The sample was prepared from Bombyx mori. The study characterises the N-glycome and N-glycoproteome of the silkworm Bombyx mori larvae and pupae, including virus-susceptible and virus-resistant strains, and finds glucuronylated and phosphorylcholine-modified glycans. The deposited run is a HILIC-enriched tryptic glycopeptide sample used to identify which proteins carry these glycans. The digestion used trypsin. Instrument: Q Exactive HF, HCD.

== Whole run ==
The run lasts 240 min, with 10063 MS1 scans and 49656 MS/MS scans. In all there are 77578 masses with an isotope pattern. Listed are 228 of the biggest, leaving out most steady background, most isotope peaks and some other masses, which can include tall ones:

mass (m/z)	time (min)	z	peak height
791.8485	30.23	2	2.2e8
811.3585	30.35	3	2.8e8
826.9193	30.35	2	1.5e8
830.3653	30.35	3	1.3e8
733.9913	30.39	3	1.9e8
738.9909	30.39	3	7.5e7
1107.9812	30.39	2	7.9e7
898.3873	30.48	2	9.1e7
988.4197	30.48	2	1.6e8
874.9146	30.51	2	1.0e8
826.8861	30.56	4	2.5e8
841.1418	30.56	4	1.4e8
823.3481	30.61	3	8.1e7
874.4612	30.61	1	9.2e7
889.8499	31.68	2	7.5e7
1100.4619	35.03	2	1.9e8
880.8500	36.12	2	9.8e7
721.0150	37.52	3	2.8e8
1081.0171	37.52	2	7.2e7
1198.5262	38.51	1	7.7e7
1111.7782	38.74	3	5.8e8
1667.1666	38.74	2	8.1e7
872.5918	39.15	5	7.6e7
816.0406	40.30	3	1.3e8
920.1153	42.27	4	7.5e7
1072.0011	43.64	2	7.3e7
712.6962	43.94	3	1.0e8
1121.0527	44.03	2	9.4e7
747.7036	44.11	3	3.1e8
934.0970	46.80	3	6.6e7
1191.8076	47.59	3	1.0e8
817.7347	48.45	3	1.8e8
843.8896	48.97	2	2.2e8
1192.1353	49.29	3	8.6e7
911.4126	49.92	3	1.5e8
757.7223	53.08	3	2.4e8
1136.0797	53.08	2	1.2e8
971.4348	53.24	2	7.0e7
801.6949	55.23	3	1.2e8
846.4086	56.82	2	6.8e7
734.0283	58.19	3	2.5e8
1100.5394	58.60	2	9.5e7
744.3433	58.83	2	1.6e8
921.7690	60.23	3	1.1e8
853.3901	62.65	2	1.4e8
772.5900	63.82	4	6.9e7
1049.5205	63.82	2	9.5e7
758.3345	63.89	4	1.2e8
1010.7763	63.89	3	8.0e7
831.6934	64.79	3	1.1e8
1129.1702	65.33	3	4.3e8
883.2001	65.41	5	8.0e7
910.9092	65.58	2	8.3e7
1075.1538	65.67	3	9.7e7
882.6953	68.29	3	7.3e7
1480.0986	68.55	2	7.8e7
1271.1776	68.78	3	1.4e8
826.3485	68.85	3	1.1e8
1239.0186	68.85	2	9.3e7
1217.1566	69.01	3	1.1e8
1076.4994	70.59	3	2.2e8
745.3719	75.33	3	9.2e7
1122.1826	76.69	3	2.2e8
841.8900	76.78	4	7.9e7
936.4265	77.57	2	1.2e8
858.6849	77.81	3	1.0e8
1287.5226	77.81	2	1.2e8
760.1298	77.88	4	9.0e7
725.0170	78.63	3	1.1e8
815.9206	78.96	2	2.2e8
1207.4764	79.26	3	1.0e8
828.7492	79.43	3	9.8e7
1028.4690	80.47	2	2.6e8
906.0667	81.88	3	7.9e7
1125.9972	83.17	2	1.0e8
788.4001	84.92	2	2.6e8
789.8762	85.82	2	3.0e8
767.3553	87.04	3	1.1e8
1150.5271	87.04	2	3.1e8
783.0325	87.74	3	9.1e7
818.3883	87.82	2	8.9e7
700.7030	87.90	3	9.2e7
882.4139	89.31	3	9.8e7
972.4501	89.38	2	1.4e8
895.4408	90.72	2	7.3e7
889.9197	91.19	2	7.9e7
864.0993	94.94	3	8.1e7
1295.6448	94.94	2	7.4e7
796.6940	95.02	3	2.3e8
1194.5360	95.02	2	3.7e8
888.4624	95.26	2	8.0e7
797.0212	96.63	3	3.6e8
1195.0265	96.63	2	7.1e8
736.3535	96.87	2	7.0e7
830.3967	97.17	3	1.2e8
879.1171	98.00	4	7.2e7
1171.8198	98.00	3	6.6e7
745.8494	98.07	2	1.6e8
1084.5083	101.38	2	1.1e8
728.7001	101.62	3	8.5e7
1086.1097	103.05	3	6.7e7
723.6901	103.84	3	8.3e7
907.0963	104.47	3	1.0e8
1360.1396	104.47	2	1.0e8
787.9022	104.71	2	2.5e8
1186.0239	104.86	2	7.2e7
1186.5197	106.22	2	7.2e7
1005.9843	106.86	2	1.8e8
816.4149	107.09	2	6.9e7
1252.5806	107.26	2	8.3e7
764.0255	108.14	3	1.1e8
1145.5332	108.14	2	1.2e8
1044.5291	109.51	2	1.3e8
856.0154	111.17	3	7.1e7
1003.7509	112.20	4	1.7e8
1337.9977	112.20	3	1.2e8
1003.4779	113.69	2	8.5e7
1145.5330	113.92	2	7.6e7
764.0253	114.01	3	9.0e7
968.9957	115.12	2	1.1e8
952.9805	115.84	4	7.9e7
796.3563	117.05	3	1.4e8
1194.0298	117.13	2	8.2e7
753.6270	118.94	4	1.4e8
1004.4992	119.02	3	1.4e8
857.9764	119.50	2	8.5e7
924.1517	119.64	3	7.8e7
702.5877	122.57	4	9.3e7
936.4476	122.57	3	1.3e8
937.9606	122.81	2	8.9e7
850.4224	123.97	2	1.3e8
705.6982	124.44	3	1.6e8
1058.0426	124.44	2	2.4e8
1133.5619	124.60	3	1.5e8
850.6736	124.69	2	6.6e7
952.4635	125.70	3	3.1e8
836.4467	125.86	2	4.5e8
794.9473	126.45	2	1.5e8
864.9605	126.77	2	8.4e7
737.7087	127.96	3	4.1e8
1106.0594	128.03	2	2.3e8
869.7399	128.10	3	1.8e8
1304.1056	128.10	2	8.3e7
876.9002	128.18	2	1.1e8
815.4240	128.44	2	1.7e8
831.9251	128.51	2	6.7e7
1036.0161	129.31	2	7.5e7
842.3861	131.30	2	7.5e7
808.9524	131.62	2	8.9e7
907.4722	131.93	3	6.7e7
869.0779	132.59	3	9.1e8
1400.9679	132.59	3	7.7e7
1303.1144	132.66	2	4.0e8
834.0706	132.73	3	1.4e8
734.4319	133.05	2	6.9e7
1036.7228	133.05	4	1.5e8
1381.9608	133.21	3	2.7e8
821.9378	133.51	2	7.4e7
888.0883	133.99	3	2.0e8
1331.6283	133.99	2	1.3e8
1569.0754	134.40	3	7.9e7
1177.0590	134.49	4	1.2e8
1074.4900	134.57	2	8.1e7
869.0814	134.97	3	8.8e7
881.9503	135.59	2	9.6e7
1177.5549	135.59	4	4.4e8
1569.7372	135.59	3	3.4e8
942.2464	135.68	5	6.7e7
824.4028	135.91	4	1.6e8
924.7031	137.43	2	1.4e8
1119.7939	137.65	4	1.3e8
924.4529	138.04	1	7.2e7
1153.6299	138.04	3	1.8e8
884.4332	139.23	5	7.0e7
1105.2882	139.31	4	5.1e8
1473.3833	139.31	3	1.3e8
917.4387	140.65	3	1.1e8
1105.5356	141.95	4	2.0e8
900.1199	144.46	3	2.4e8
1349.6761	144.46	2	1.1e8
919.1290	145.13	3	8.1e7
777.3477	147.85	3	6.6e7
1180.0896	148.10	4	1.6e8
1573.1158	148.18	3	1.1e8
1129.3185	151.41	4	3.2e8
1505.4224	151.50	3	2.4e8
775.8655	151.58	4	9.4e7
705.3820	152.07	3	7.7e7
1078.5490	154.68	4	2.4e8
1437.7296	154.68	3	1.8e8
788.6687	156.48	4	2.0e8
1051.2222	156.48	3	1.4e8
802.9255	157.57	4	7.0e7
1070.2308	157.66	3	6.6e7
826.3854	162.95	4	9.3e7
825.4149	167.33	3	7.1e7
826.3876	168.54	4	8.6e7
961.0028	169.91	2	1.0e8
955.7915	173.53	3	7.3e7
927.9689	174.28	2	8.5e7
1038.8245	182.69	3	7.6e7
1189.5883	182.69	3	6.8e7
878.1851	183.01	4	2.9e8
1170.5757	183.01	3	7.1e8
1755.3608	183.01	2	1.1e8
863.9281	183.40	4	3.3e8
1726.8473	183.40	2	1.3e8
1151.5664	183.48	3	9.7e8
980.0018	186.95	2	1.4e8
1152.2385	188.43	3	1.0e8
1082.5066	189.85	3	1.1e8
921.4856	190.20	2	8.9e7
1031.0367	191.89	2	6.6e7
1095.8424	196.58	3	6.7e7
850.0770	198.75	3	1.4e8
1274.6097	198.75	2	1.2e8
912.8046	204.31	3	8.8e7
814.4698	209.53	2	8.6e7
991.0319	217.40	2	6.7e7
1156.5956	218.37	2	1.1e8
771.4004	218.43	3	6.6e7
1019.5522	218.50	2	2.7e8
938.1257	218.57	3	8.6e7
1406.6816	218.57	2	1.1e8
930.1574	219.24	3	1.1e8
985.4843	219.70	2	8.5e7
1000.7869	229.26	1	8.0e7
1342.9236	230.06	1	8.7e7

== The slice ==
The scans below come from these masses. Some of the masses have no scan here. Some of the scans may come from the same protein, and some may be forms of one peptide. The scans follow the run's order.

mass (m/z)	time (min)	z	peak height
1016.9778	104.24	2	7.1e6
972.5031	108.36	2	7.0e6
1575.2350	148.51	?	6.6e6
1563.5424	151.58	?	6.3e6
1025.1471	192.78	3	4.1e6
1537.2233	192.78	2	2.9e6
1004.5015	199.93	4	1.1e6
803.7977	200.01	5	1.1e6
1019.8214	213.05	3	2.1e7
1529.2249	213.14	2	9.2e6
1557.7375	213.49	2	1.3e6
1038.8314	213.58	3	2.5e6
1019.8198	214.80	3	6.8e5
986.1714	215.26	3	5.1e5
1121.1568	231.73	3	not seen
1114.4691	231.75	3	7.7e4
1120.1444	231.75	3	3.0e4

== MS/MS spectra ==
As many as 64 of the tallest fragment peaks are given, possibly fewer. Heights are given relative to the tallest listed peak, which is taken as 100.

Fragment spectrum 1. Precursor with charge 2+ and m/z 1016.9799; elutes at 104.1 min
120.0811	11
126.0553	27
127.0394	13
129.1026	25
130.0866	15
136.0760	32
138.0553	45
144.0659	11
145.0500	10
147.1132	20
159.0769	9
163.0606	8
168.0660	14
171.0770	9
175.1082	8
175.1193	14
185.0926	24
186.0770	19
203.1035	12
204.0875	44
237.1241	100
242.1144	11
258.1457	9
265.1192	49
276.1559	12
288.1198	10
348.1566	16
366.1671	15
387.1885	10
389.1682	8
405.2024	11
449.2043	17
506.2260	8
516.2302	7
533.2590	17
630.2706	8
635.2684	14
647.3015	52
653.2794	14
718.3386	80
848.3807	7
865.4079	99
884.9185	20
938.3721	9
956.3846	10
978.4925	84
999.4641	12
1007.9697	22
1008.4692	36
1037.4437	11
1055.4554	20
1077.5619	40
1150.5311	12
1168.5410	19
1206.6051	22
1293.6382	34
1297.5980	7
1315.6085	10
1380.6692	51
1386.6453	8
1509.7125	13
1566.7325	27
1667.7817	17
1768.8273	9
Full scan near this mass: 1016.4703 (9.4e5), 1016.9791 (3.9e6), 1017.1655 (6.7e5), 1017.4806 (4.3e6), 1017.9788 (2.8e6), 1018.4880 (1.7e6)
Identified fragments: 147.11 -> y_1; 276.16 -> y_2; 405.20 -> y_3; 533.26 -> y_4; 647.30 -> y_5; 718.34 -> y_6; 865.41 -> y_7; 978.49 -> y_8; 1077.56 -> y_9; 1206.61 -> y_10; 1293.64 -> y_11; 1380.67 -> y_12; 1509.71 -> y_13; 1566.73 -> y_14; 1667.78 -> y_15; 1768.83 -> y_16; 884.92 -> y_16++; 265.12 -> b_2; 366.17 -> b_3; 653.28 -> b_6; 956.38 -> b_9; 1055.46 -> b_10; 1168.54 -> b_11; 1315.61 -> b_12; 1386.65 -> b_13; 129.10 -> y_1-H2O; 130.09 -> y_1-NH3; 258.15 -> y_2-H2O; 387.19 -> y_3-H2O; 516.23 -> y_4-NH3; 630.27 -> y_5-NH3; 848.38 -> y_7-NH3; 348.16 -> b_3-H2O; 449.20 -> b_4-H2O; 506.23 -> b_5-H2O; 635.27 -> b_6-H2O; 938.37 -> b_9-H2O; 1037.44 -> b_10-H2O; 1150.53 -> b_11-H2O; 1297.60 -> b_12-H2O; 237.12 -> a_2; 1007.97 -> parent-H2O++; 1008.47 -> parent-NH3++; 159.08 -> int TG; 175.11 -> int TT-CO; 185.09 -> int TT-H2O; 203.10 -> int TT; 288.12 -> int TGE; 389.17 -> int TTGE; 120.08 -> imm F; 136.08 -> imm Y
Likeliest peptide: TYTTGESSEVLFANQEEK
Conf.: 99%
Source protein: Protein BCCIP homolog (A0A8R2R614)

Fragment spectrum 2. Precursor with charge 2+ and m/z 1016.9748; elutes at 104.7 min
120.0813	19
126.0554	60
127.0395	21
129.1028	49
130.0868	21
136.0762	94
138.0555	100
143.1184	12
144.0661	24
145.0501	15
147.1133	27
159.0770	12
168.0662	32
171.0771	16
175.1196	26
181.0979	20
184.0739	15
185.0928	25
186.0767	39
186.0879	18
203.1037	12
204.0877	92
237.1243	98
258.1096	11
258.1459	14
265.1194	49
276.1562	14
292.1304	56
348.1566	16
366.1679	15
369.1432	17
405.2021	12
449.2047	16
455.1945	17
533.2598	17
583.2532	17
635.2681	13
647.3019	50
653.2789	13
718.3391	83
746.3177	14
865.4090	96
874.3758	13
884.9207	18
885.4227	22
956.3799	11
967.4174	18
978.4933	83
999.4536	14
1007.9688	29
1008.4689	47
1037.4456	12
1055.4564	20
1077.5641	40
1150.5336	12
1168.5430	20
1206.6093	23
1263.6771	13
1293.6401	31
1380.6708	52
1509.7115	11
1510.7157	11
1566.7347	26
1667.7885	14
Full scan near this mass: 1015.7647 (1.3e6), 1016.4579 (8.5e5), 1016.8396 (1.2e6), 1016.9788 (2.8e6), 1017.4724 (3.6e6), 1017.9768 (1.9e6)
The same precursor as scan 1. Recurring here: that scan's y_9, y_10, y_11, y_12, y_13, y_14, y_15 and y_16++.
Identified fragments: 147.11 -> y_1; 276.16 -> y_2; 405.20 -> y_3; 533.26 -> y_4; 647.30 -> y_5; 718.34 -> y_6; 865.41 -> y_7; 978.49 -> y_8; 1077.56 -> y_9; 1206.61 -> y_10; 1293.64 -> y_11; 1380.67 -> y_12; 1509.71 -> y_13; 1566.73 -> y_14; 1667.79 -> y_15; 884.92 -> y_16++; 265.12 -> b_2; 366.17 -> b_3; 653.28 -> b_6; 956.38 -> b_9; 1055.46 -> b_10; 1168.54 -> b_11; 129.10 -> y_1-H2O; 130.09 -> y_1-NH3; 258.15 -> y_2-H2O; 348.16 -> b_3-H2O; 449.20 -> b_4-H2O; 635.27 -> b_6-H2O; 1037.45 -> b_10-H2O; 1150.53 -> b_11-H2O; 237.12 -> a_2; 1007.97 -> parent-H2O++; 1008.47 -> parent-NH3++; 159.08 -> int TG; 185.09 -> int TT-H2O; 186.09 -> int AN; 203.10 -> int TT; 258.11 -> int QE; 120.08 -> imm F; 136.08 -> imm Y; 885.42 -> y_16++ M+1; 1510.72 -> y_13 M+1
Likeliest peptide: TYTTGESSEVLFANQEEK
Conf.: 99%
Source protein: Protein BCCIP homolog (A0A8R2R614)

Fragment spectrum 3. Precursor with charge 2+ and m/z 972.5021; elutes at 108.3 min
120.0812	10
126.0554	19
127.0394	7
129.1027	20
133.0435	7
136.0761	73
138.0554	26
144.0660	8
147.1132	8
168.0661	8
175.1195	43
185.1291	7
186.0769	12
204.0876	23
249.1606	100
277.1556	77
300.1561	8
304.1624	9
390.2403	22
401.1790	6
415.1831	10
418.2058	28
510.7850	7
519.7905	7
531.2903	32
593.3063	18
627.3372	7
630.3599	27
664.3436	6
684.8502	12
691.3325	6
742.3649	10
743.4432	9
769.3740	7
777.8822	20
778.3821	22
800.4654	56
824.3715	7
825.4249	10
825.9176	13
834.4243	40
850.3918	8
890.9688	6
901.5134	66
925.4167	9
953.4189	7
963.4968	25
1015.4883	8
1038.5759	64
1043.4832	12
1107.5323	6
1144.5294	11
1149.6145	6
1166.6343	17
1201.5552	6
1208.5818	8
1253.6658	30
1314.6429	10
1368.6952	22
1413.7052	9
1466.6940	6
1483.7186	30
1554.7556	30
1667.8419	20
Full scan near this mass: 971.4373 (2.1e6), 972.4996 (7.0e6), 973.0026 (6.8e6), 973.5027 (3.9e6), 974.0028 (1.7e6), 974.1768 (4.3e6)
Identified fragments: 175.12 -> y_1; 304.16 -> y_2; 418.21 -> y_3; 531.29 -> y_4; 630.36 -> y_5; 743.44 -> y_6; 800.47 -> y_7; 901.51 -> y_8; 1038.58 -> y_9; 519.79 -> y_9++; 1166.63 -> y_10; 1253.67 -> y_11; 627.34 -> y_11++; 1368.70 -> y_12; 684.85 -> y_12++; 1483.72 -> y_13; 742.36 -> y_13++; 1554.76 -> y_14; 777.88 -> y_14++; 1667.84 -> y_15; 834.42 -> y_15++; 890.97 -> y_16++; 277.16 -> b_2; 390.24 -> b_3; 691.33 -> b_6; 1043.48 -> b_9; 1144.53 -> b_10; 1201.56 -> b_11; 1314.64 -> b_12; 1413.71 -> b_13; 401.18 -> y_3-NH3; 510.79 -> y_9-H2O++; 1149.61 -> y_10-NH3; 1466.69 -> y_13-NH3; 769.37 -> y_14-NH3++; 825.42 -> y_15-H2O++; 825.92 -> y_15-NH3++; 249.16 -> a_2; 1015.49 -> a_9; 963.50 -> parent-H2O++; 185.13 -> int LA; 300.16 -> int LAD; 415.18 -> int LADD; 136.08 -> imm Y; 778.38 -> y_14++ M+1
Likeliest peptide: YILADDSQHTGLVINER
Conf.: 99%
Source protein: Protein BCCIP homolog (A0A8R2R614)

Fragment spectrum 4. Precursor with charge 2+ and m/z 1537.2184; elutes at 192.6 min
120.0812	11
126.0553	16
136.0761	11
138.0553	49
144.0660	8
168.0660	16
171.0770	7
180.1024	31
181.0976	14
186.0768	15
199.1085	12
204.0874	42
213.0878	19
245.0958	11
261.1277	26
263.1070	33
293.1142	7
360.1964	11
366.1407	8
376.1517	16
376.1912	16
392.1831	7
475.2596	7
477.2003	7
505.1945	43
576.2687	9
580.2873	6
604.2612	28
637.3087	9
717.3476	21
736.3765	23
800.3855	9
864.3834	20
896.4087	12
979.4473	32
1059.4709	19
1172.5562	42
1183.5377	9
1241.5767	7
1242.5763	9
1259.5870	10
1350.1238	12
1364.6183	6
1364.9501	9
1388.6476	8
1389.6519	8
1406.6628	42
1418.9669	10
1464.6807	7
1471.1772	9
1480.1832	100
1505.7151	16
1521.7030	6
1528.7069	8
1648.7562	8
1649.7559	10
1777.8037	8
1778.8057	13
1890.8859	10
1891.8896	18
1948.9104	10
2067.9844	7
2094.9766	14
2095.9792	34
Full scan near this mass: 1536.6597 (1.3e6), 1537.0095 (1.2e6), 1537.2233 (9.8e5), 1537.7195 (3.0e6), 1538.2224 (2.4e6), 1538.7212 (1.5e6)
Identified fragments: 263.11 -> y_2; 376.19 -> y_3; 475.26 -> y_4; 979.45 -> y_8; 1183.54 -> y_10; 580.29 -> b_5; 637.31 -> b_6; 736.38 -> b_7; 896.41 -> b_8; 1059.47 -> b_9; 1172.56 -> b_10; 1259.59 -> b_11; 1406.66 -> b_12; 1648.76 -> b_15; 1777.80 -> b_16; 1890.89 -> b_17; 2094.98 -> b_19; 199.11 -> y_2-CH4SO; 245.10 -> y_2-H2O; 864.38 -> y_7-H2O; 1649.76 -> y_15-H2O; 1241.58 -> b_11-H2O; 1388.65 -> b_12-H2O; 1471.18 -> b_26-NH3++; 1528.71 -> parent-NH3++; 360.20 -> int VLM[+15.9949]; 376.15 -> int PDY; 392.18 -> int YEV; 505.19 -> int PDYE; 604.26 -> int PDYEV; 717.35 -> int PDYEVL; 120.08 -> imm F; 136.08 -> imm Y; 1242.58 -> b_11-H2O M+1; 1389.65 -> b_12-H2O M+1; 1778.81 -> b_16 M+1; 1891.89 -> b_17 M+1
Likeliest peptide: VQQSHGVC[+57.0215]YISFGGQELGFPDYEVLM[+15.9949]P
Conf.: 99%
Source protein: Farnesoic acid O-methyl transferase domain-containing protein (A0A8R2ALF6)

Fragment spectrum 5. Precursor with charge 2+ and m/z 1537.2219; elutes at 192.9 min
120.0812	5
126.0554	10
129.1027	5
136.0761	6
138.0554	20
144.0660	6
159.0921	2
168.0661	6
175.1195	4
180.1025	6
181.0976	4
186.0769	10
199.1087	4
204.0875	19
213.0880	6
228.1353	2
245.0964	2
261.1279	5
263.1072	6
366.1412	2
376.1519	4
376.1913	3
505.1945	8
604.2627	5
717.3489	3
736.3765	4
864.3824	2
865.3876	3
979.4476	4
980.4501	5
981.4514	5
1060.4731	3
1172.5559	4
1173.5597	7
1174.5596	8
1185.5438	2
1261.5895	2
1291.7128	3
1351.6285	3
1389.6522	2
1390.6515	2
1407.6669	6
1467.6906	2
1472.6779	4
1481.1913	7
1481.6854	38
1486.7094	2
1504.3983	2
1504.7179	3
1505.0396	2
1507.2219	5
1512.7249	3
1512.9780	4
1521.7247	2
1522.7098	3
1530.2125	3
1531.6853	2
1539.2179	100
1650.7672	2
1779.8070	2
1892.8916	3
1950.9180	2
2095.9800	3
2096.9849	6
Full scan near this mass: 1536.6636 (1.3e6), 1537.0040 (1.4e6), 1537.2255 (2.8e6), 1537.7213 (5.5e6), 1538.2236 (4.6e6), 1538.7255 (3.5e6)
The same precursor as scan 4 and at about the same time. Shared peaks include that scan's b_7, b_10, y_2, y_3 and y_8.
Identified fragments: 263.11 -> y_2; 376.19 -> y_3; 979.45 -> y_8; 228.14 -> b_2; 736.38 -> b_7; 1172.56 -> b_10; 199.11 -> y_2-CH4SO; 245.10 -> y_2-H2O; 864.38 -> y_7-H2O; 1407.67 -> y_12-H2O; 120.08 -> imm F; 136.08 -> imm Y
Likeliest peptide: VQQSHGVC[+57.0215]YISFGGQELGFPDYEVLM[+15.9949]P
Conf.: 60%
Source protein: Farnesoic acid O-methyl transferase domain-containing protein (A0A8R2ALF6), if the peptide is right

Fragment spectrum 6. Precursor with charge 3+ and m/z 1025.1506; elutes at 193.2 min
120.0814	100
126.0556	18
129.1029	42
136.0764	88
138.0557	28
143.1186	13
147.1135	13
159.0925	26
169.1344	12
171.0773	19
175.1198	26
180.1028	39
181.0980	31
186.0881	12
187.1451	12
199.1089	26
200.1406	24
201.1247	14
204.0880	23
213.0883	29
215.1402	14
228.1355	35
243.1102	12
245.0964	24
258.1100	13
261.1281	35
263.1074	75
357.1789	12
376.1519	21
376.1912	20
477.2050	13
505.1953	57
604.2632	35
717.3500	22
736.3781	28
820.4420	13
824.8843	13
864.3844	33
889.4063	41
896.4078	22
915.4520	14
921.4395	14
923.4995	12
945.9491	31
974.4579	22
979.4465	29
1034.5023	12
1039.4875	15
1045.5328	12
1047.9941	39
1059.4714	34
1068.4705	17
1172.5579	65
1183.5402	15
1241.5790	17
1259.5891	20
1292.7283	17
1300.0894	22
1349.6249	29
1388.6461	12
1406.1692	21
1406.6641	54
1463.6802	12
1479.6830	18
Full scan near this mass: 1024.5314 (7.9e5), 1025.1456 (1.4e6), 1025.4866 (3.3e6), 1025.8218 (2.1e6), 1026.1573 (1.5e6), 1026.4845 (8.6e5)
The same neutral mass as scan 4, at another charge. The peaks in common include that scan's b_9, b_10, b_11, b_12, y_2, y_3, y_8 and y_10.
Identified fragments: 263.11 -> y_2; 376.19 -> y_3; 979.45 -> y_8; 1183.54 -> y_10; 228.14 -> b_2; 736.38 -> b_7; 896.41 -> b_8; 1059.47 -> b_9; 1172.56 -> b_10; 1259.59 -> b_11; 1406.66 -> b_12; 1463.68 -> b_13; 824.88 -> b_15++; 889.41 -> b_16++; 945.95 -> b_17++; 974.46 -> b_18++; 1047.99 -> b_19++; 1300.09 -> b_23++; 1349.62 -> b_24++; 1406.17 -> b_25++; 1479.68 -> b_26++; 199.11 -> y_2-CH4SO; 245.10 -> y_2-H2O; 864.38 -> y_7-H2O; 915.45 -> y_8-CH4SO; 1241.58 -> b_11-H2O; 1388.65 -> b_12-H2O; 1039.49 -> b_19-NH3++; 200.14 -> a_2; 186.09 -> int GQ; 201.12 -> int IS; 213.09 -> int PD; 243.11 -> int GGQ; 258.11 -> int QE; 261.13 -> int LM[+15.9949]; 376.15 -> int PDY; 505.20 -> int PDYE; 604.26 -> int PDYEV; 717.35 -> int PDYEVL; 120.08 -> imm F; 136.08 -> imm Y
Likeliest peptide: VQQSHGVC[+57.0215]YISFGGQELGFPDYEVLM[+15.9949]P
Conf.: 99%
Source protein: Farnesoic acid O-methyl transferase domain-containing protein (A0A8R2ALF6)

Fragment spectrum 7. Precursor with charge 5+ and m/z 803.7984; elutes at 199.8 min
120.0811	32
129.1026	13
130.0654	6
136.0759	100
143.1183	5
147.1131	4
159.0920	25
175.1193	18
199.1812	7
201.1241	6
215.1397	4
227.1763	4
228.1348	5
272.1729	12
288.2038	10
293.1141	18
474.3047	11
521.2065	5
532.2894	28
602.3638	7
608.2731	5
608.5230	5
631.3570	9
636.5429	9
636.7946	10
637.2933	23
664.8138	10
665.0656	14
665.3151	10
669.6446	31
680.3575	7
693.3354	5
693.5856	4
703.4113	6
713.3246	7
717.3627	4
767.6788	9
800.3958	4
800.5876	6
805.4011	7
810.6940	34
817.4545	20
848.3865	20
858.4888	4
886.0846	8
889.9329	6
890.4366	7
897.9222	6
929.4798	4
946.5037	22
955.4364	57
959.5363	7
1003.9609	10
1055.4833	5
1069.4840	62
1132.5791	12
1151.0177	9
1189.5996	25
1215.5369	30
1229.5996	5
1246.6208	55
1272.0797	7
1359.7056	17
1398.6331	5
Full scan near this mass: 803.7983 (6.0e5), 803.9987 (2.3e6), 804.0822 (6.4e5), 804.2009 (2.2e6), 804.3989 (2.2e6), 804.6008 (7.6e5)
Identified fragments: 175.12 -> y_1; 288.20 -> y_2; 474.30 -> y_4; 602.36 -> y_5; 703.41 -> y_6; 817.45 -> y_7; 946.50 -> y_8; 1132.58 -> y_9; 1189.60 -> y_10; 1246.62 -> y_11; 1359.71 -> y_12; 680.36 -> y_12++; 1398.63 -> b_12; 848.39 -> b_15++; 897.92 -> b_16++; 955.44 -> b_17++; 637.29 -> b_17+++; 1003.96 -> b_18++; 669.64 -> b_18+++; 1069.48 -> b_19++; 713.32 -> b_19+++; 1151.02 -> b_20++; 767.68 -> b_20+++; 1215.54 -> b_21++; 810.69 -> b_21+++; 1272.08 -> b_22++; 886.08 -> b_23+++; 929.48 -> y_8-NH3; 1229.60 -> y_11-NH3; 199.18 -> int II-CO; 201.12 -> int SL; 215.14 -> int LT; 227.18 -> int II; 228.13 -> int IGG; 293.11 -> int YE; 521.21 -> int PMYE; 136.08 -> imm Y; 159.09 -> imm W
Likeliest peptide: GPH[+57.0215]NC[+57.0215]HVSLTTHPAEVDPMYEIIIGGWENTQSVIR
Conf.: 20%
Runners-up: GPHNC[+57.0215]H[+57.0215]VSLTTHPAEVDPMYEIIIGGWENTQSVIR, probability 20%; GPHNC[+57.0215]HVSLTTH[+57.0215]PAEVDPMYEIIIGGWENTQSVIR, probability 20%
Source protein: Farnesoic acid O-methyl transferase domain-containing protein (A0A8R2ALF6), if the peptide is right

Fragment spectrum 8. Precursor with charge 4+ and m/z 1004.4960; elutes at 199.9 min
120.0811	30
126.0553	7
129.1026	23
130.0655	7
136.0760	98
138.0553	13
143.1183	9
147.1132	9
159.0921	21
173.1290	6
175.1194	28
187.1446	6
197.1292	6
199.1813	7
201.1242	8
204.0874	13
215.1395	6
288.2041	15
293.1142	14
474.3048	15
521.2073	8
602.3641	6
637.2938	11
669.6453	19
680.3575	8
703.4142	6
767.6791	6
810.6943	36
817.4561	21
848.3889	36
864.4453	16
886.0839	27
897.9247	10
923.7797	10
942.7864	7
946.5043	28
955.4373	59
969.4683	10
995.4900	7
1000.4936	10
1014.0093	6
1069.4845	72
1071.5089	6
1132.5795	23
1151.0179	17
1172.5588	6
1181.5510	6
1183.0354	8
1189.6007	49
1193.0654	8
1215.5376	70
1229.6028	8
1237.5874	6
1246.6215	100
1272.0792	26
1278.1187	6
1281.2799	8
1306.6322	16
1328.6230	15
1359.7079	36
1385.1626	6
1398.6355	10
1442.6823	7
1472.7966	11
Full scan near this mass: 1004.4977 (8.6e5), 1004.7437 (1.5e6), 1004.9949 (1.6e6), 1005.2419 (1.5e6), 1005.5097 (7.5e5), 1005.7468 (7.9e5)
Identified fragments: 175.12 -> y_1; 288.20 -> y_2; 474.30 -> y_4; 602.36 -> y_5; 703.41 -> y_6; 817.46 -> y_7; 946.50 -> y_8; 1132.58 -> y_9; 1189.60 -> y_10; 1246.62 -> y_11; 1359.71 -> y_12; 680.36 -> y_12++; 1472.80 -> y_13; 1398.64 -> b_12; 848.39 -> b_15++; 897.92 -> b_16++; 955.44 -> b_17++; 637.29 -> b_17+++; 669.65 -> b_18+++; 1069.48 -> b_19++; 1151.02 -> b_20++; 767.68 -> b_20+++; 1215.54 -> b_21++; 810.69 -> b_21+++; 1272.08 -> b_22++; 1328.62 -> b_23++; 886.08 -> b_23+++; 1385.16 -> b_24++; 923.78 -> b_24+++; 942.79 -> b_25+++; 1229.60 -> y_11-NH3; 173.13 -> int SL-CO; 187.14 -> int LT-CO; 197.13 -> int LT-H2O; 201.12 -> int SL; 215.14 -> int LT; 293.11 -> int YE; 521.21 -> int PMYE; 136.08 -> imm Y; 159.09 -> imm W
Likeliest peptide: GPH[+57.0215]NC[+57.0215]HVSLTTHPAEVDPMYEIIIGGWENTQSVIR
Conf.: 20%
Runners-up: GPHNC[+57.0215]H[+57.0215]VSLTTHPAEVDPMYEIIIGGWENTQSVIR, probability 20%; GPHNC[+57.0215]HVSLTTH[+57.0215]PAEVDPMYEIIIGGWENTQSVIR, probability 15%
Source protein: Farnesoic acid O-methyl transferase domain-containing protein (A0A8R2ALF6), if the peptide is right

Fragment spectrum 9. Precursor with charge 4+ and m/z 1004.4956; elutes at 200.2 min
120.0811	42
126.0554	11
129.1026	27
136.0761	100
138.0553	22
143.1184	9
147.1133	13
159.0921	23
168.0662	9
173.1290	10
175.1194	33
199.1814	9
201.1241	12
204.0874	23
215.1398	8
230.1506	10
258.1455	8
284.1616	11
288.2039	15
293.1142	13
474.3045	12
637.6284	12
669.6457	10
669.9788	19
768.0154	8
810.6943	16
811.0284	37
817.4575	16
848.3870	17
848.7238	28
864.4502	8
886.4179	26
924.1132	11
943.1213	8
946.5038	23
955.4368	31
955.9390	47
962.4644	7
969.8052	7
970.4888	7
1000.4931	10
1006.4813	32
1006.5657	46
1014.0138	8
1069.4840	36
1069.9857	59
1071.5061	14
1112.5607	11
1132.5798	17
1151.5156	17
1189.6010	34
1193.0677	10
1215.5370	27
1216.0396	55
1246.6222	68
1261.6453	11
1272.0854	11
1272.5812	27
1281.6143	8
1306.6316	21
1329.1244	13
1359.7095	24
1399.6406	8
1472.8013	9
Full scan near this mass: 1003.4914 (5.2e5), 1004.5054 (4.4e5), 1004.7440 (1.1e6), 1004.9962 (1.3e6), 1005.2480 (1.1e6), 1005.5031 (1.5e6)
Identified fragments: 175.12 -> y_1; 288.20 -> y_2; 474.30 -> y_4; 817.46 -> y_7; 946.50 -> y_8; 1132.58 -> y_9; 1189.60 -> y_10; 1246.62 -> y_11; 1359.71 -> y_12; 1472.80 -> y_13; 848.39 -> b_15++; 955.44 -> b_17++; 669.65 -> b_18+++; 1069.48 -> b_19++; 1215.54 -> b_21++; 810.69 -> b_21+++; 1272.09 -> b_22++; 136.08 -> imm Y; 159.09 -> imm W; 669.98 -> b_18+++ M+1; 811.03 -> b_21+++ M+1; 955.94 -> b_17++ M+1; 1069.99 -> b_19++ M+1; 1216.04 -> b_21++ M+1; 1272.58 -> b_22++ M+1
Likeliest peptide: GPH[+57.0215]NC[+57.0215]HVSLTTHPAEVDPMYEIIIGGWENTQSVIR
Conf.: 10%
Runners-up: GPHNC[+57.0215]H[+57.0215]VSLTTHPAEVDPMYEIIIGGWENTQSVIR, probability 10%; GPHNC[+57.0215]HVSLTTH[+57.0215]PAEVDPMYEIIIGGWENTQSVIR, probability 10%
Source protein: Farnesoic acid O-methyl transferase domain-containing protein (A0A8R2ALF6), if the peptide is right

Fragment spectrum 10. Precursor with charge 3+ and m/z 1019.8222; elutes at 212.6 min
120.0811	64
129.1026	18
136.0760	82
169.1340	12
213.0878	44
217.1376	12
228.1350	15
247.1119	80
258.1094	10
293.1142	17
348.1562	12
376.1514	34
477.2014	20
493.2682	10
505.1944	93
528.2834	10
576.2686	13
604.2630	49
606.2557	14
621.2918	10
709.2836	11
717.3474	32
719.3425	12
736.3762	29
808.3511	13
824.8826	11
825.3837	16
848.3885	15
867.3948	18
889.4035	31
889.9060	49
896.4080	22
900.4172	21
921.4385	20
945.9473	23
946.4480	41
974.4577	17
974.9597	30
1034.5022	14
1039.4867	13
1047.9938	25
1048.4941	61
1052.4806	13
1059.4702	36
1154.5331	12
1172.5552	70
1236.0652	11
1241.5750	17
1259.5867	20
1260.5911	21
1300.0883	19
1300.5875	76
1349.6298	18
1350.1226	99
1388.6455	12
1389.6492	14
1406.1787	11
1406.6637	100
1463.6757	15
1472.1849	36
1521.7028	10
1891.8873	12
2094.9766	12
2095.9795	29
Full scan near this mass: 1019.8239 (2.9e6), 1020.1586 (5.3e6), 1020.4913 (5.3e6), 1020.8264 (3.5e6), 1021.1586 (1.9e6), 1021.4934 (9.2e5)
Relative to scan 4, this peptide measures about 15.98 Da lighter. Shared peaks include scan 4's b_7, b_8, b_9, b_10, b_11, b_12 and b_19.
Identified fragments: 247.11 -> y_2; 228.14 -> b_2; 736.38 -> b_7; 896.41 -> b_8; 1059.47 -> b_9; 1172.56 -> b_10; 1259.59 -> b_11; 1406.66 -> b_12; 1463.68 -> b_13; 824.88 -> b_15++; 889.40 -> b_16++; 945.95 -> b_17++; 974.46 -> b_18++; 2094.98 -> b_19; 1047.99 -> b_19++; 1300.09 -> b_23++; 1349.63 -> b_24++; 848.39 -> y_7-H2O; 719.34 -> b_7-NH3; 1241.58 -> b_11-H2O; 621.29 -> b_11-H2O++; 1388.65 -> b_12-H2O; 1039.49 -> b_19-NH3++; 213.09 -> int PD; 258.11 -> int QE; 293.11 -> int YE; 376.15 -> int PDY; 505.19 -> int PDYE; 604.26 -> int PDYEV; 717.35 -> int PDYEVL; 120.08 -> imm F; 136.08 -> imm Y; 825.38 -> b_15++ M+1; 889.91 -> b_16++ M+1; 946.45 -> b_17++ M+1; 974.96 -> b_18++ M+1; 1048.49 -> b_19++ M+1; 1260.59 -> b_11 M+1; 1389.65 -> b_12-H2O M+1; 2095.98 -> b_19 M+1
Likeliest peptide: VQQSHGVC[+57.0215]YISFGGQELGFPDYEVLMP
Conf.: 99%
Source protein: Farnesoic acid O-methyl transferase domain-containing protein (A0A8R2ALF6)

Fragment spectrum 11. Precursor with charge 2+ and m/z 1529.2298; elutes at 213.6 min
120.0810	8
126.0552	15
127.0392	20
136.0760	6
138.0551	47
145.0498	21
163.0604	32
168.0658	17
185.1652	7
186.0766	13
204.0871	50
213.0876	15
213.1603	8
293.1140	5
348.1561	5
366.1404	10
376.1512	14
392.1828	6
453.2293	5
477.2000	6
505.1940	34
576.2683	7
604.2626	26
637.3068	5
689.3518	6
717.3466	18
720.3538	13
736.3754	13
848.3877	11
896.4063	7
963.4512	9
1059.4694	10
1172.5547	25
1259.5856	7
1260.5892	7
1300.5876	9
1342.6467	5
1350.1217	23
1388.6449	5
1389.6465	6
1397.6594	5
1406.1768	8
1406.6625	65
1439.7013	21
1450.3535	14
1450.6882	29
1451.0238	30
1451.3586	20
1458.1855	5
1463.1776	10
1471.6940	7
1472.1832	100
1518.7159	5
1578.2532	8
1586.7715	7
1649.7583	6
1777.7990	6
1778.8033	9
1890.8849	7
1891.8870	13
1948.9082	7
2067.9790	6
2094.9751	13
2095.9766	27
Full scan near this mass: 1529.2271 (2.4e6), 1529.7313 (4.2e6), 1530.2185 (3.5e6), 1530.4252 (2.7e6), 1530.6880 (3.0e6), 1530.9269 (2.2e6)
Same neutral mass as scan 10, in a different charge state. The peaks in common include that scan's b_7, b_8, b_9, b_10, b_11, b_12 and b_19.
Identified fragments: 963.45 -> y_8; 637.31 -> b_6; 736.38 -> b_7; 896.41 -> b_8; 1059.47 -> b_9; 1172.55 -> b_10; 1259.59 -> b_11; 1406.66 -> b_12; 1777.80 -> b_16; 1890.88 -> b_17; 2094.98 -> b_19; 1471.69 -> b_26++; 848.39 -> y_7-H2O; 1388.64 -> b_12-H2O; 1397.66 -> b_25-NH3++; 1463.18 -> b_26-NH3++; 376.15 -> int PDY; 392.18 -> int YEV; 505.19 -> int PDYE; 604.26 -> int PDYEV; 717.35 -> int PDYEVL; 120.08 -> imm F; 136.08 -> imm Y; 1260.59 -> b_11 M+1; 1389.65 -> b_12-H2O M+1; 1778.80 -> b_16 M+1; 1891.89 -> b_17 M+1; 2095.98 -> b_19 M+1
Likeliest peptide: VQQSHGVC[+57.0215]YISFGGQELGFPDYEVLMP
Conf.: 90%
Source protein: Farnesoic acid O-methyl transferase domain-containing protein (A0A8R2ALF6)

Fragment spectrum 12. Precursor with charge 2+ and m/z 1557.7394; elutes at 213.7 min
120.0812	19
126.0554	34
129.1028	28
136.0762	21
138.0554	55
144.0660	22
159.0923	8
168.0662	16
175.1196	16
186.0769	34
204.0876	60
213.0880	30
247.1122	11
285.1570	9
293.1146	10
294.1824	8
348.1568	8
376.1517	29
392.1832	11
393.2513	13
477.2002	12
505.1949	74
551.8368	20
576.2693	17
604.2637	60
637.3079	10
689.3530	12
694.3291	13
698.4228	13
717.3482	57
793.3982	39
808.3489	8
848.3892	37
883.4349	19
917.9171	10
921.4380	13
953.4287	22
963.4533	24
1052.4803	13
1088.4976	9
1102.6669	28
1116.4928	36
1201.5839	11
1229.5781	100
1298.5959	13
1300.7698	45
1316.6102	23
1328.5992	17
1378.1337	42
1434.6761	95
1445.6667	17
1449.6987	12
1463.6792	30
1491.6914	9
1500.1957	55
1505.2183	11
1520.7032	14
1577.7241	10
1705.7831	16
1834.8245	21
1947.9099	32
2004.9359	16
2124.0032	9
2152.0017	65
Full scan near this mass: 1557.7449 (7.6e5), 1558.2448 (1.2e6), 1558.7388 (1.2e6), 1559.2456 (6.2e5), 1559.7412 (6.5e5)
Compared with scan 11, this peptide measures about 57.02 Da heavier. The peaks in common include scan 11's y_8. Moved by the same mass: that scan's b_6 to 694.33, b_7 to 793.40, b_8 to 953.43, b_9 to 1116.49, b_10 to 1229.58.
Identified fragments: 247.11 -> y_2; 963.45 -> y_8; 285.16 -> b_2; 637.31 -> b_5; 694.33 -> b_6; 793.40 -> b_7; 953.43 -> b_8; 1116.49 -> b_9; 1229.58 -> b_10; 1316.61 -> b_11; 1463.68 -> b_12; 1520.70 -> b_13; 1577.72 -> b_14; 1705.78 -> b_15; 1834.82 -> b_16; 917.92 -> b_16++; 1947.91 -> b_17; 2004.94 -> b_18; 2152.00 -> b_19; 1328.60 -> b_23++; 1378.13 -> b_24++; 1434.68 -> b_25++; 1500.20 -> b_26++; 848.39 -> y_7-H2O; 1298.60 -> b_11-H2O; 1445.67 -> b_12-H2O; 1491.69 -> b_26-NH3++; 129.10 -> a_1; 1088.50 -> a_9; 1201.58 -> a_10; 2124.00 -> a_19; 213.09 -> int PD; 293.11 -> int YE; 376.15 -> int PDY; 392.18 -> int YEV; 505.19 -> int PDYE; 604.26 -> int PDYEV; 717.35 -> int PDYEVL; 120.08 -> imm F; 136.08 -> imm Y
Likeliest peptide: [+57.0215]-VQQSHGVC[+57.0215]YISFGGQELGFPDYEVLMP
Conf.: 60%
Runners-up: VQQSH[+57.0215]GVC[+57.0215]YISFGGQELGFPDYEVLMP, probability 5%
Source protein: Farnesoic acid O-methyl transferase domain-containing protein (A0A8R2ALF6), if the peptide is right

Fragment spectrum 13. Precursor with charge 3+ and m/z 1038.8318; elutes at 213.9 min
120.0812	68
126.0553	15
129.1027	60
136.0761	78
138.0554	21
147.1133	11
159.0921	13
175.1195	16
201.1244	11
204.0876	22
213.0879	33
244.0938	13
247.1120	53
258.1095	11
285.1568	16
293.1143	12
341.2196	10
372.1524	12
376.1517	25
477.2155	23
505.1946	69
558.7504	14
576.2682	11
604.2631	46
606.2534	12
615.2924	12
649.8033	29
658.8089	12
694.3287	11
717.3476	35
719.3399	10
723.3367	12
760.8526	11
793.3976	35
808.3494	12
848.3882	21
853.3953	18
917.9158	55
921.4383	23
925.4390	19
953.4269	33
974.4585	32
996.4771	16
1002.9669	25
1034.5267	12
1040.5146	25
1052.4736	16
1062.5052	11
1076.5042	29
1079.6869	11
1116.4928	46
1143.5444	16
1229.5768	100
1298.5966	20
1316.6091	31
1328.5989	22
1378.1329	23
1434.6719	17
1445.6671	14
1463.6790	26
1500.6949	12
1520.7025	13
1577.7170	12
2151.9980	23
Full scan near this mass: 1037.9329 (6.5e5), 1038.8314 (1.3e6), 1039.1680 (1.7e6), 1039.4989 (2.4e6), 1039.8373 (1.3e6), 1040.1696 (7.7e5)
Identified fragments: 247.11 -> y_2; 285.16 -> b_2; 694.33 -> b_6; 793.40 -> b_7; 953.43 -> b_8; 477.22 -> b_8++; 1116.49 -> b_9; 558.75 -> b_9++; 1229.58 -> b_10; 615.29 -> b_10++; 1316.61 -> b_11; 658.81 -> b_11++; 1463.68 -> b_12; 1520.70 -> b_13; 760.85 -> b_13++; 1577.72 -> b_14; 853.40 -> b_15++; 917.92 -> b_16++; 974.46 -> b_17++; 1002.97 -> b_18++; 2152.00 -> b_19; 1076.50 -> b_19++; 1328.60 -> b_23++; 1378.13 -> b_24++; 1434.67 -> b_25++; 848.39 -> y_7-H2O; 1298.60 -> b_11-H2O; 649.80 -> b_11-H2O++; 1445.67 -> b_12-H2O; 723.34 -> b_12-H2O++; 129.10 -> a_1; 925.44 -> a_8; 201.12 -> int IS; 213.09 -> int PD; 258.11 -> int QE; 293.11 -> int YE; 372.15 -> int GGQE; 376.15 -> int PDY; 505.19 -> int PDYE; 604.26 -> int PDYEV; 717.35 -> int PDYEVL; 120.08 -> imm F; 136.08 -> imm Y
Likeliest peptide: [+57.0215]-VQQSHGVC[+57.0215]YISFGGQELGFPDYEVLMP
Conf.: 35%
Runners-up: VQQSH[+57.0215]GVC[+57.0215]YISFGGQELGFPDYEVLMP, probability 5%
Source protein: Farnesoic acid O-methyl transferase domain-containing protein (A0A8R2ALF6), if the peptide is right

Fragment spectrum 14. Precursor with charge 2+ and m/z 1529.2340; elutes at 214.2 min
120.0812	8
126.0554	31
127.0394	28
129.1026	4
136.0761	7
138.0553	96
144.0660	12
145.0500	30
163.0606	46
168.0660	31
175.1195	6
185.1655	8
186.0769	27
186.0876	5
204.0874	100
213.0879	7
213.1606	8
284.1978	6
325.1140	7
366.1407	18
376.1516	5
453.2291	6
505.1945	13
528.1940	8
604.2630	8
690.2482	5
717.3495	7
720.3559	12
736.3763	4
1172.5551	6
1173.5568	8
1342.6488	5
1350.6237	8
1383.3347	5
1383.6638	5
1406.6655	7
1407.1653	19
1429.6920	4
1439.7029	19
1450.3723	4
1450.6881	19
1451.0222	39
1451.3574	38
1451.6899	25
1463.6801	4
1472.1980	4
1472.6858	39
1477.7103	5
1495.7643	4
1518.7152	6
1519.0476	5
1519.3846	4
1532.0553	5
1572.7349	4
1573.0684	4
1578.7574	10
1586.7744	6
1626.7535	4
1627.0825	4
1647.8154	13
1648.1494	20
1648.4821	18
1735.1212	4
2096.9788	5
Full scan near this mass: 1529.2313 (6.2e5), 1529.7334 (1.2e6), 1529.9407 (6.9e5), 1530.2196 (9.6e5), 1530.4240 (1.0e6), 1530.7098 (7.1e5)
The same precursor as scan 11. Shared peaks include that scan's b_7, b_10 and b_12.
Identified fragments: 736.38 -> b_7; 1172.56 -> b_10; 1406.67 -> b_12; 1463.68 -> b_13; 120.08 -> imm F; 136.08 -> imm Y; 1173.56 -> b_10 M+1
Likeliest peptide: VQQSHGVC[+57.0215]YISFGGQELGFPDYEVLMP
Conf.: 60%
Source protein: Farnesoic acid O-methyl transferase domain-containing protein (A0A8R2ALF6), if the peptide is right

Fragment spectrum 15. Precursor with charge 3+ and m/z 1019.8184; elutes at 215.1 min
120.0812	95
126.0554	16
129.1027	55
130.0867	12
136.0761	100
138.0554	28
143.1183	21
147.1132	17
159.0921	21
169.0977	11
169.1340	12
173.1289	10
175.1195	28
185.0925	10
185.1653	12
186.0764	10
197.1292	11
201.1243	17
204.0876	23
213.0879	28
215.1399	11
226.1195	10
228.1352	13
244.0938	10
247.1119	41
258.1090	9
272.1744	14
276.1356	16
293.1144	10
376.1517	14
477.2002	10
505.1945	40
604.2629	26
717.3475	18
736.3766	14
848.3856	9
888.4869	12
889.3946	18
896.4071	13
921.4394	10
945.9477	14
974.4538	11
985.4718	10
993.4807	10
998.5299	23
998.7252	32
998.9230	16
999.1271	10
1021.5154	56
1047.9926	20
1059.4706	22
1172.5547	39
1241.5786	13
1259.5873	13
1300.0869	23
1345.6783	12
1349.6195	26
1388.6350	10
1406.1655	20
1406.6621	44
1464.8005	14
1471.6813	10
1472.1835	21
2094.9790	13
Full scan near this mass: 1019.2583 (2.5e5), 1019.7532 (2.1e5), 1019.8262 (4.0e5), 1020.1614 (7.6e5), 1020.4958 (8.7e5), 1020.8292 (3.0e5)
Same precursor as scan 10, but 2 min later. Recurring here: scan 10's b_12, b_17++, b_18++, b_19, b_19++, b_23++, b_24++ and y_2.
Identified fragments: 247.11 -> y_2; 228.14 -> b_2; 736.38 -> b_7; 896.41 -> b_8; 1059.47 -> b_9; 1172.55 -> b_10; 1259.59 -> b_11; 1406.66 -> b_12; 945.95 -> b_17++; 974.45 -> b_18++; 2094.98 -> b_19; 1047.99 -> b_19++; 1300.09 -> b_23++; 1349.62 -> b_24++; 1406.17 -> b_25++; 1471.68 -> b_26++; 848.39 -> y_7-H2O; 1241.58 -> b_11-H2O; 1388.64 -> b_12-H2O; 173.13 -> int IS-CO; 185.09 -> int PD-CO; 201.12 -> int IS; 213.09 -> int PD; 258.11 -> int QE; 293.11 -> int YE; 376.15 -> int PDY; 505.19 -> int PDYE; 604.26 -> int PDYEV; 717.35 -> int PDYEVL; 120.08 -> imm F; 136.08 -> imm Y; 1472.18 -> b_26++ M+1
Likeliest peptide: VQQSHGVC[+57.0215]YISFGGQELGFPDYEVLMP
Conf.: 99%
Source protein: Farnesoic acid O-methyl transferase domain-containing protein (A0A8R2ALF6)

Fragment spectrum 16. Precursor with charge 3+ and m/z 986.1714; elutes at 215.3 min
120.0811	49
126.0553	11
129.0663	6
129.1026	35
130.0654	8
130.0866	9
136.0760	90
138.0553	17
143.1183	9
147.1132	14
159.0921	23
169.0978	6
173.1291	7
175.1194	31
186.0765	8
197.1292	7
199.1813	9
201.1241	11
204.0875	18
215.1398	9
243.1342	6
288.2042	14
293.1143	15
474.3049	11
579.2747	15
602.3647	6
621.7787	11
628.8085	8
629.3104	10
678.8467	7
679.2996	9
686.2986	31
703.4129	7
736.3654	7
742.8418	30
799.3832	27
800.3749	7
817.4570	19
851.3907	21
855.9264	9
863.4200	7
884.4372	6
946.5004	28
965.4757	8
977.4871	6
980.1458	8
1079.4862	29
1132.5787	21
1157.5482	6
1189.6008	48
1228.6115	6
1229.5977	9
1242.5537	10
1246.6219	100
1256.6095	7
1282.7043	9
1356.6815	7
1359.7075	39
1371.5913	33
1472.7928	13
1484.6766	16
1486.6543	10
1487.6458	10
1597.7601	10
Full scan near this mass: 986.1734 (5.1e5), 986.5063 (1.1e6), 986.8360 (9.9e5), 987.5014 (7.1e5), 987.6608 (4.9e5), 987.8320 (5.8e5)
Identified fragments: 175.12 -> y_1; 288.20 -> y_2; 474.30 -> y_4; 602.36 -> y_5; 703.41 -> y_6; 817.46 -> y_7; 946.50 -> y_8; 1132.58 -> y_9; 1189.60 -> y_10; 1246.62 -> y_11; 1359.71 -> y_12; 1472.79 -> y_13; 736.37 -> b_7; 851.39 -> b_8; 1079.49 -> b_10; 1242.55 -> b_11; 621.78 -> b_11++; 1371.59 -> b_12; 686.30 -> b_12++; 1484.68 -> b_13; 742.84 -> b_13++; 1597.76 -> b_14; 799.38 -> b_14++; 855.93 -> b_15++; 884.44 -> b_16++; 1228.61 -> y_11-H2O; 1229.60 -> y_11-NH3; 980.15 -> parent-H2O+++; 169.10 -> int PA; 215.14 -> int EI-CO; 243.13 -> int EI; 293.11 -> int YE; 136.08 -> imm Y; 159.09 -> imm W
Likeliest peptide: TTHPAEVDPMYEIIIGGWENTQSVIR
Conf.: 99%
Source protein: Farnesoic acid O-methyl transferase domain-containing protein (A0A8R2ALF6)

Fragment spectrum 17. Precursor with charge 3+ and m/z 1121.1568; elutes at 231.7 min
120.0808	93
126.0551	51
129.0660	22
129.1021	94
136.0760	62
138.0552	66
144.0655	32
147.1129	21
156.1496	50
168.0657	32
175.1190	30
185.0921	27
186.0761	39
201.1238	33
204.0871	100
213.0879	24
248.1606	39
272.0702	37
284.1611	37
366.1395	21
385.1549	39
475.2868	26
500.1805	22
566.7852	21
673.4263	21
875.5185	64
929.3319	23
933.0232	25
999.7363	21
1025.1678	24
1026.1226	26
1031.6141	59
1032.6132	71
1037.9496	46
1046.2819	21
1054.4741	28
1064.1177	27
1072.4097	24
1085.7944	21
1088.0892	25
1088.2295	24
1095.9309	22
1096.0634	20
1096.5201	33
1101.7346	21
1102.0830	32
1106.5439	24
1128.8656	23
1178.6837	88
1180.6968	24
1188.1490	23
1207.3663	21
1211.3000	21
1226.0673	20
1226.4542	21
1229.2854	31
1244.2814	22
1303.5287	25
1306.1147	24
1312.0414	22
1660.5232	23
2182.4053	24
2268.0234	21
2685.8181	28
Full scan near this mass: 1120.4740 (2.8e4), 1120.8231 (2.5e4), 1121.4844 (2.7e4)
Identified fragments: 147.11 -> y_1; 248.16 -> y_2; 475.29 -> y_4; 673.43 -> y_6; 875.52 -> y_8; 1031.61 -> y_10; 1178.68 -> y_11; 129.10 -> y_1-H2O; 272.07 -> b_2-NH3; 385.15 -> b_3-NH3; 500.18 -> b_4-NH3; 929.33 -> b_8-NH3; 120.08 -> imm F; 1032.61 -> y_10 M+1
Likeliest peptide: QC[+57.0215]LDDGQEDDDDEDDGSDGVFGVTTVVNITK picked at isotope +3
Conf.: 55%
Runners-up: Q[+0.9840]C[+57.0215]LDDGQEDDDDEDDGSDGVFGVTTVVNITK picked at isotope +2, probability 5%
Source protein: Protein BCCIP homolog (A0A8R2R614), if the peptide is right

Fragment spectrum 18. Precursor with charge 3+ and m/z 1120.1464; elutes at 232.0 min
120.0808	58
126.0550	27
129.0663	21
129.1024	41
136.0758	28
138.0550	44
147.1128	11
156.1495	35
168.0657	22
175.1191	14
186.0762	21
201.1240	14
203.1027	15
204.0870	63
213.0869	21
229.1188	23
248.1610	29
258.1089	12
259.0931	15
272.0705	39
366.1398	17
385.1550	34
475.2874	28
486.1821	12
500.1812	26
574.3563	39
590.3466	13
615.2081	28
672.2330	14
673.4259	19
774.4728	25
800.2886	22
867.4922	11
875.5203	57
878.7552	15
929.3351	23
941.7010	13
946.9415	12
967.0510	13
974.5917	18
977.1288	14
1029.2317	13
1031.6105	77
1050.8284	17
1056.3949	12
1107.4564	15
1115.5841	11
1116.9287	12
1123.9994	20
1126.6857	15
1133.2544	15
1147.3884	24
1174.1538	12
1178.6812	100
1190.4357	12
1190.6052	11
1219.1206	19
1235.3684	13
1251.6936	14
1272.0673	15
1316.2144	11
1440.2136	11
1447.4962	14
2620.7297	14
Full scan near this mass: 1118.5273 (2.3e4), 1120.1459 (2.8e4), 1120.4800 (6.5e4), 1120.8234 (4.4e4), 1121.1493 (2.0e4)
Identified fragments: 147.11 -> y_1; 248.16 -> y_2; 475.29 -> y_4; 574.36 -> y_5; 673.43 -> y_6; 774.47 -> y_7; 875.52 -> y_8; 974.59 -> y_9; 1031.61 -> y_10; 1178.68 -> y_11; 129.10 -> y_1-H2O; 272.07 -> b_2-NH3; 385.16 -> b_3-NH3; 500.18 -> b_4-NH3; 615.21 -> b_5-NH3; 672.23 -> b_6-NH3; 800.29 -> b_7-NH3; 929.34 -> b_8-NH3; 201.12 -> int VT; 203.10 -> int TT; 229.12 -> int LD; 258.11 -> int QE; 120.08 -> imm F
Likeliest peptide: QC[+57.0215]LDDGQEDDDDEDDGSDGVFGVTTVVNITK
Conf.: 90%
Source protein: Protein BCCIP homolog (A0A8R2R614)

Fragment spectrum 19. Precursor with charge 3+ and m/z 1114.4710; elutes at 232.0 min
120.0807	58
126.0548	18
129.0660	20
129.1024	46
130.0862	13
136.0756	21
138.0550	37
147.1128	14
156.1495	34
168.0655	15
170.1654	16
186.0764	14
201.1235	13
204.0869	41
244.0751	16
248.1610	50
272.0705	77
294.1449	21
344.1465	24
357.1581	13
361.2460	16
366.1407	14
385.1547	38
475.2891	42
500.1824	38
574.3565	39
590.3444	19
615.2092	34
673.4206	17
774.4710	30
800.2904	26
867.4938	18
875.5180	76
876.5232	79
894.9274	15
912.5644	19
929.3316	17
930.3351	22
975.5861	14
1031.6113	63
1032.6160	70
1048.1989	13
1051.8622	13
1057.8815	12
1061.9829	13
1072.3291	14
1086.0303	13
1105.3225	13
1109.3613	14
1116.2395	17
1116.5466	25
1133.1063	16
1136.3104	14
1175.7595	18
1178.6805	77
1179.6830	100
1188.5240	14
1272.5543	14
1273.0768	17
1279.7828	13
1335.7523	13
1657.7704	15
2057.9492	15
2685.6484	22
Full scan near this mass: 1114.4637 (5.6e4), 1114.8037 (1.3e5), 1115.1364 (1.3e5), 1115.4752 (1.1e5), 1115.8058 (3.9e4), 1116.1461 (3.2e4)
Compared with scan 18, the neutral mass is about 17.03 Da lighter. The peaks in common include scan 18's y_2, y_4, y_5, y_6, y_7, y_8, y_10 and y_11.
Identified fragments: 147.11 -> y_1; 248.16 -> y_2; 361.25 -> y_3; 475.29 -> y_4; 574.36 -> y_5; 673.42 -> y_6; 774.47 -> y_7; 875.52 -> y_8; 1031.61 -> y_10; 1178.68 -> y_11; 272.07 -> b_2; 385.15 -> b_3; 500.18 -> b_4; 615.21 -> b_5; 800.29 -> b_7; 929.33 -> b_8; 129.10 -> y_1-H2O; 130.09 -> y_1-NH3; 244.08 -> a_2; 357.16 -> a_3; 201.12 -> int VT; 344.15 -> int LDD; 120.08 -> imm F; 876.52 -> y_8 M+1; 1032.62 -> y_10 M+1; 1179.68 -> y_11 M+1
Likeliest peptide: [-17.0265]-QC[+57.0215]LDDGQEDDDDEDDGSDGVFGVTTVVNITK
Conf.: 99%
Source protein: Protein BCCIP homolog (A0A8R2R614)

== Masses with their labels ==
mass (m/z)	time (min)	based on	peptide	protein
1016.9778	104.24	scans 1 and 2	TYTTGESSEVLFANQEEK	Protein BCCIP homolog (A0A8R2R614)
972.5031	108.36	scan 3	YILADDSQHTGLVINER	Protein BCCIP homolog (A0A8R2R614)
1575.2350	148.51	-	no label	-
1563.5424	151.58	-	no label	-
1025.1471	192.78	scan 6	VQQSHGVC[+57.0215]YISFGGQELGFPDYEVLM[+15.9949]P	Farnesoic acid O-methyl transferase domain-containing protein (A0A8R2ALF6)
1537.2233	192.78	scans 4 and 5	VQQSHGVC[+57.0215]YISFGGQELGFPDYEVLM[+15.9949]P	Farnesoic acid O-methyl transferase domain-containing protein (A0A8R2ALF6)
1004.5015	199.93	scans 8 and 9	GPH[+57.0215]NC[+57.0215]HVSLTTHPAEVDPMYEIIIGGWENTQSVIR (only a guess)	Farnesoic acid O-methyl transferase domain-containing protein (A0A8R2ALF6), if the peptide is right
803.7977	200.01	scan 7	GPH[+57.0215]NC[+57.0215]HVSLTTHPAEVDPMYEIIIGGWENTQSVIR (only a guess)	Farnesoic acid O-methyl transferase domain-containing protein (A0A8R2ALF6), if the peptide is right
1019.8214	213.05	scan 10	VQQSHGVC[+57.0215]YISFGGQELGFPDYEVLMP	Farnesoic acid O-methyl transferase domain-containing protein (A0A8R2ALF6)
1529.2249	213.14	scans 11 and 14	VQQSHGVC[+57.0215]YISFGGQELGFPDYEVLMP	Farnesoic acid O-methyl transferase domain-containing protein (A0A8R2ALF6)
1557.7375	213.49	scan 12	[+57.0215]-VQQSHGVC[+57.0215]YISFGGQELGFPDYEVLMP (uncertain)	Farnesoic acid O-methyl transferase domain-containing protein (A0A8R2ALF6), if the peptide is right
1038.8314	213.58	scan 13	[+57.0215]-VQQSHGVC[+57.0215]YISFGGQELGFPDYEVLMP (only a guess)	Farnesoic acid O-methyl transferase domain-containing protein (A0A8R2ALF6), if the peptide is right
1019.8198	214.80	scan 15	VQQSHGVC[+57.0215]YISFGGQELGFPDYEVLMP	Farnesoic acid O-methyl transferase domain-containing protein (A0A8R2ALF6)
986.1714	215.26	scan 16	TTHPAEVDPMYEIIIGGWENTQSVIR	Farnesoic acid O-methyl transferase domain-containing protein (A0A8R2ALF6)
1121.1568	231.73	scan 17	QC[+57.0215]LDDGQEDDDDEDDGSDGVFGVTTVVNITK picked at isotope +3 (uncertain)	Protein BCCIP homolog (A0A8R2R614), if the peptide is right
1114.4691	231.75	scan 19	[-17.0265]-QC[+57.0215]LDDGQEDDDDEDDGSDGVFGVTTVVNITK	Protein BCCIP homolog (A0A8R2R614)
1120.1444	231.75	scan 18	QC[+57.0215]LDDGQEDDDDEDDGSDGVFGVTTVVNITK	Protein BCCIP homolog (A0A8R2R614)

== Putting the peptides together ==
- Scans 1, 2, 3, 18 and 19: 3 peptides of Protein BCCIP homolog (A0A8R2R614). These scans cover residues 92-122, 154-170 and 211-228 of its 286 residues. Scan 17 may belong here too.
- Scans 4, 6, 10, 11, 15 and 16: 2 peptides of Farnesoic acid O-methyl transferase domain-containing protein (A0A8R2ALF6). These scans cover residues 177-202 and 432-458 of its 458 residues. Scans 5, 7, 8, 9, 12, 13 and 14 may belong here too.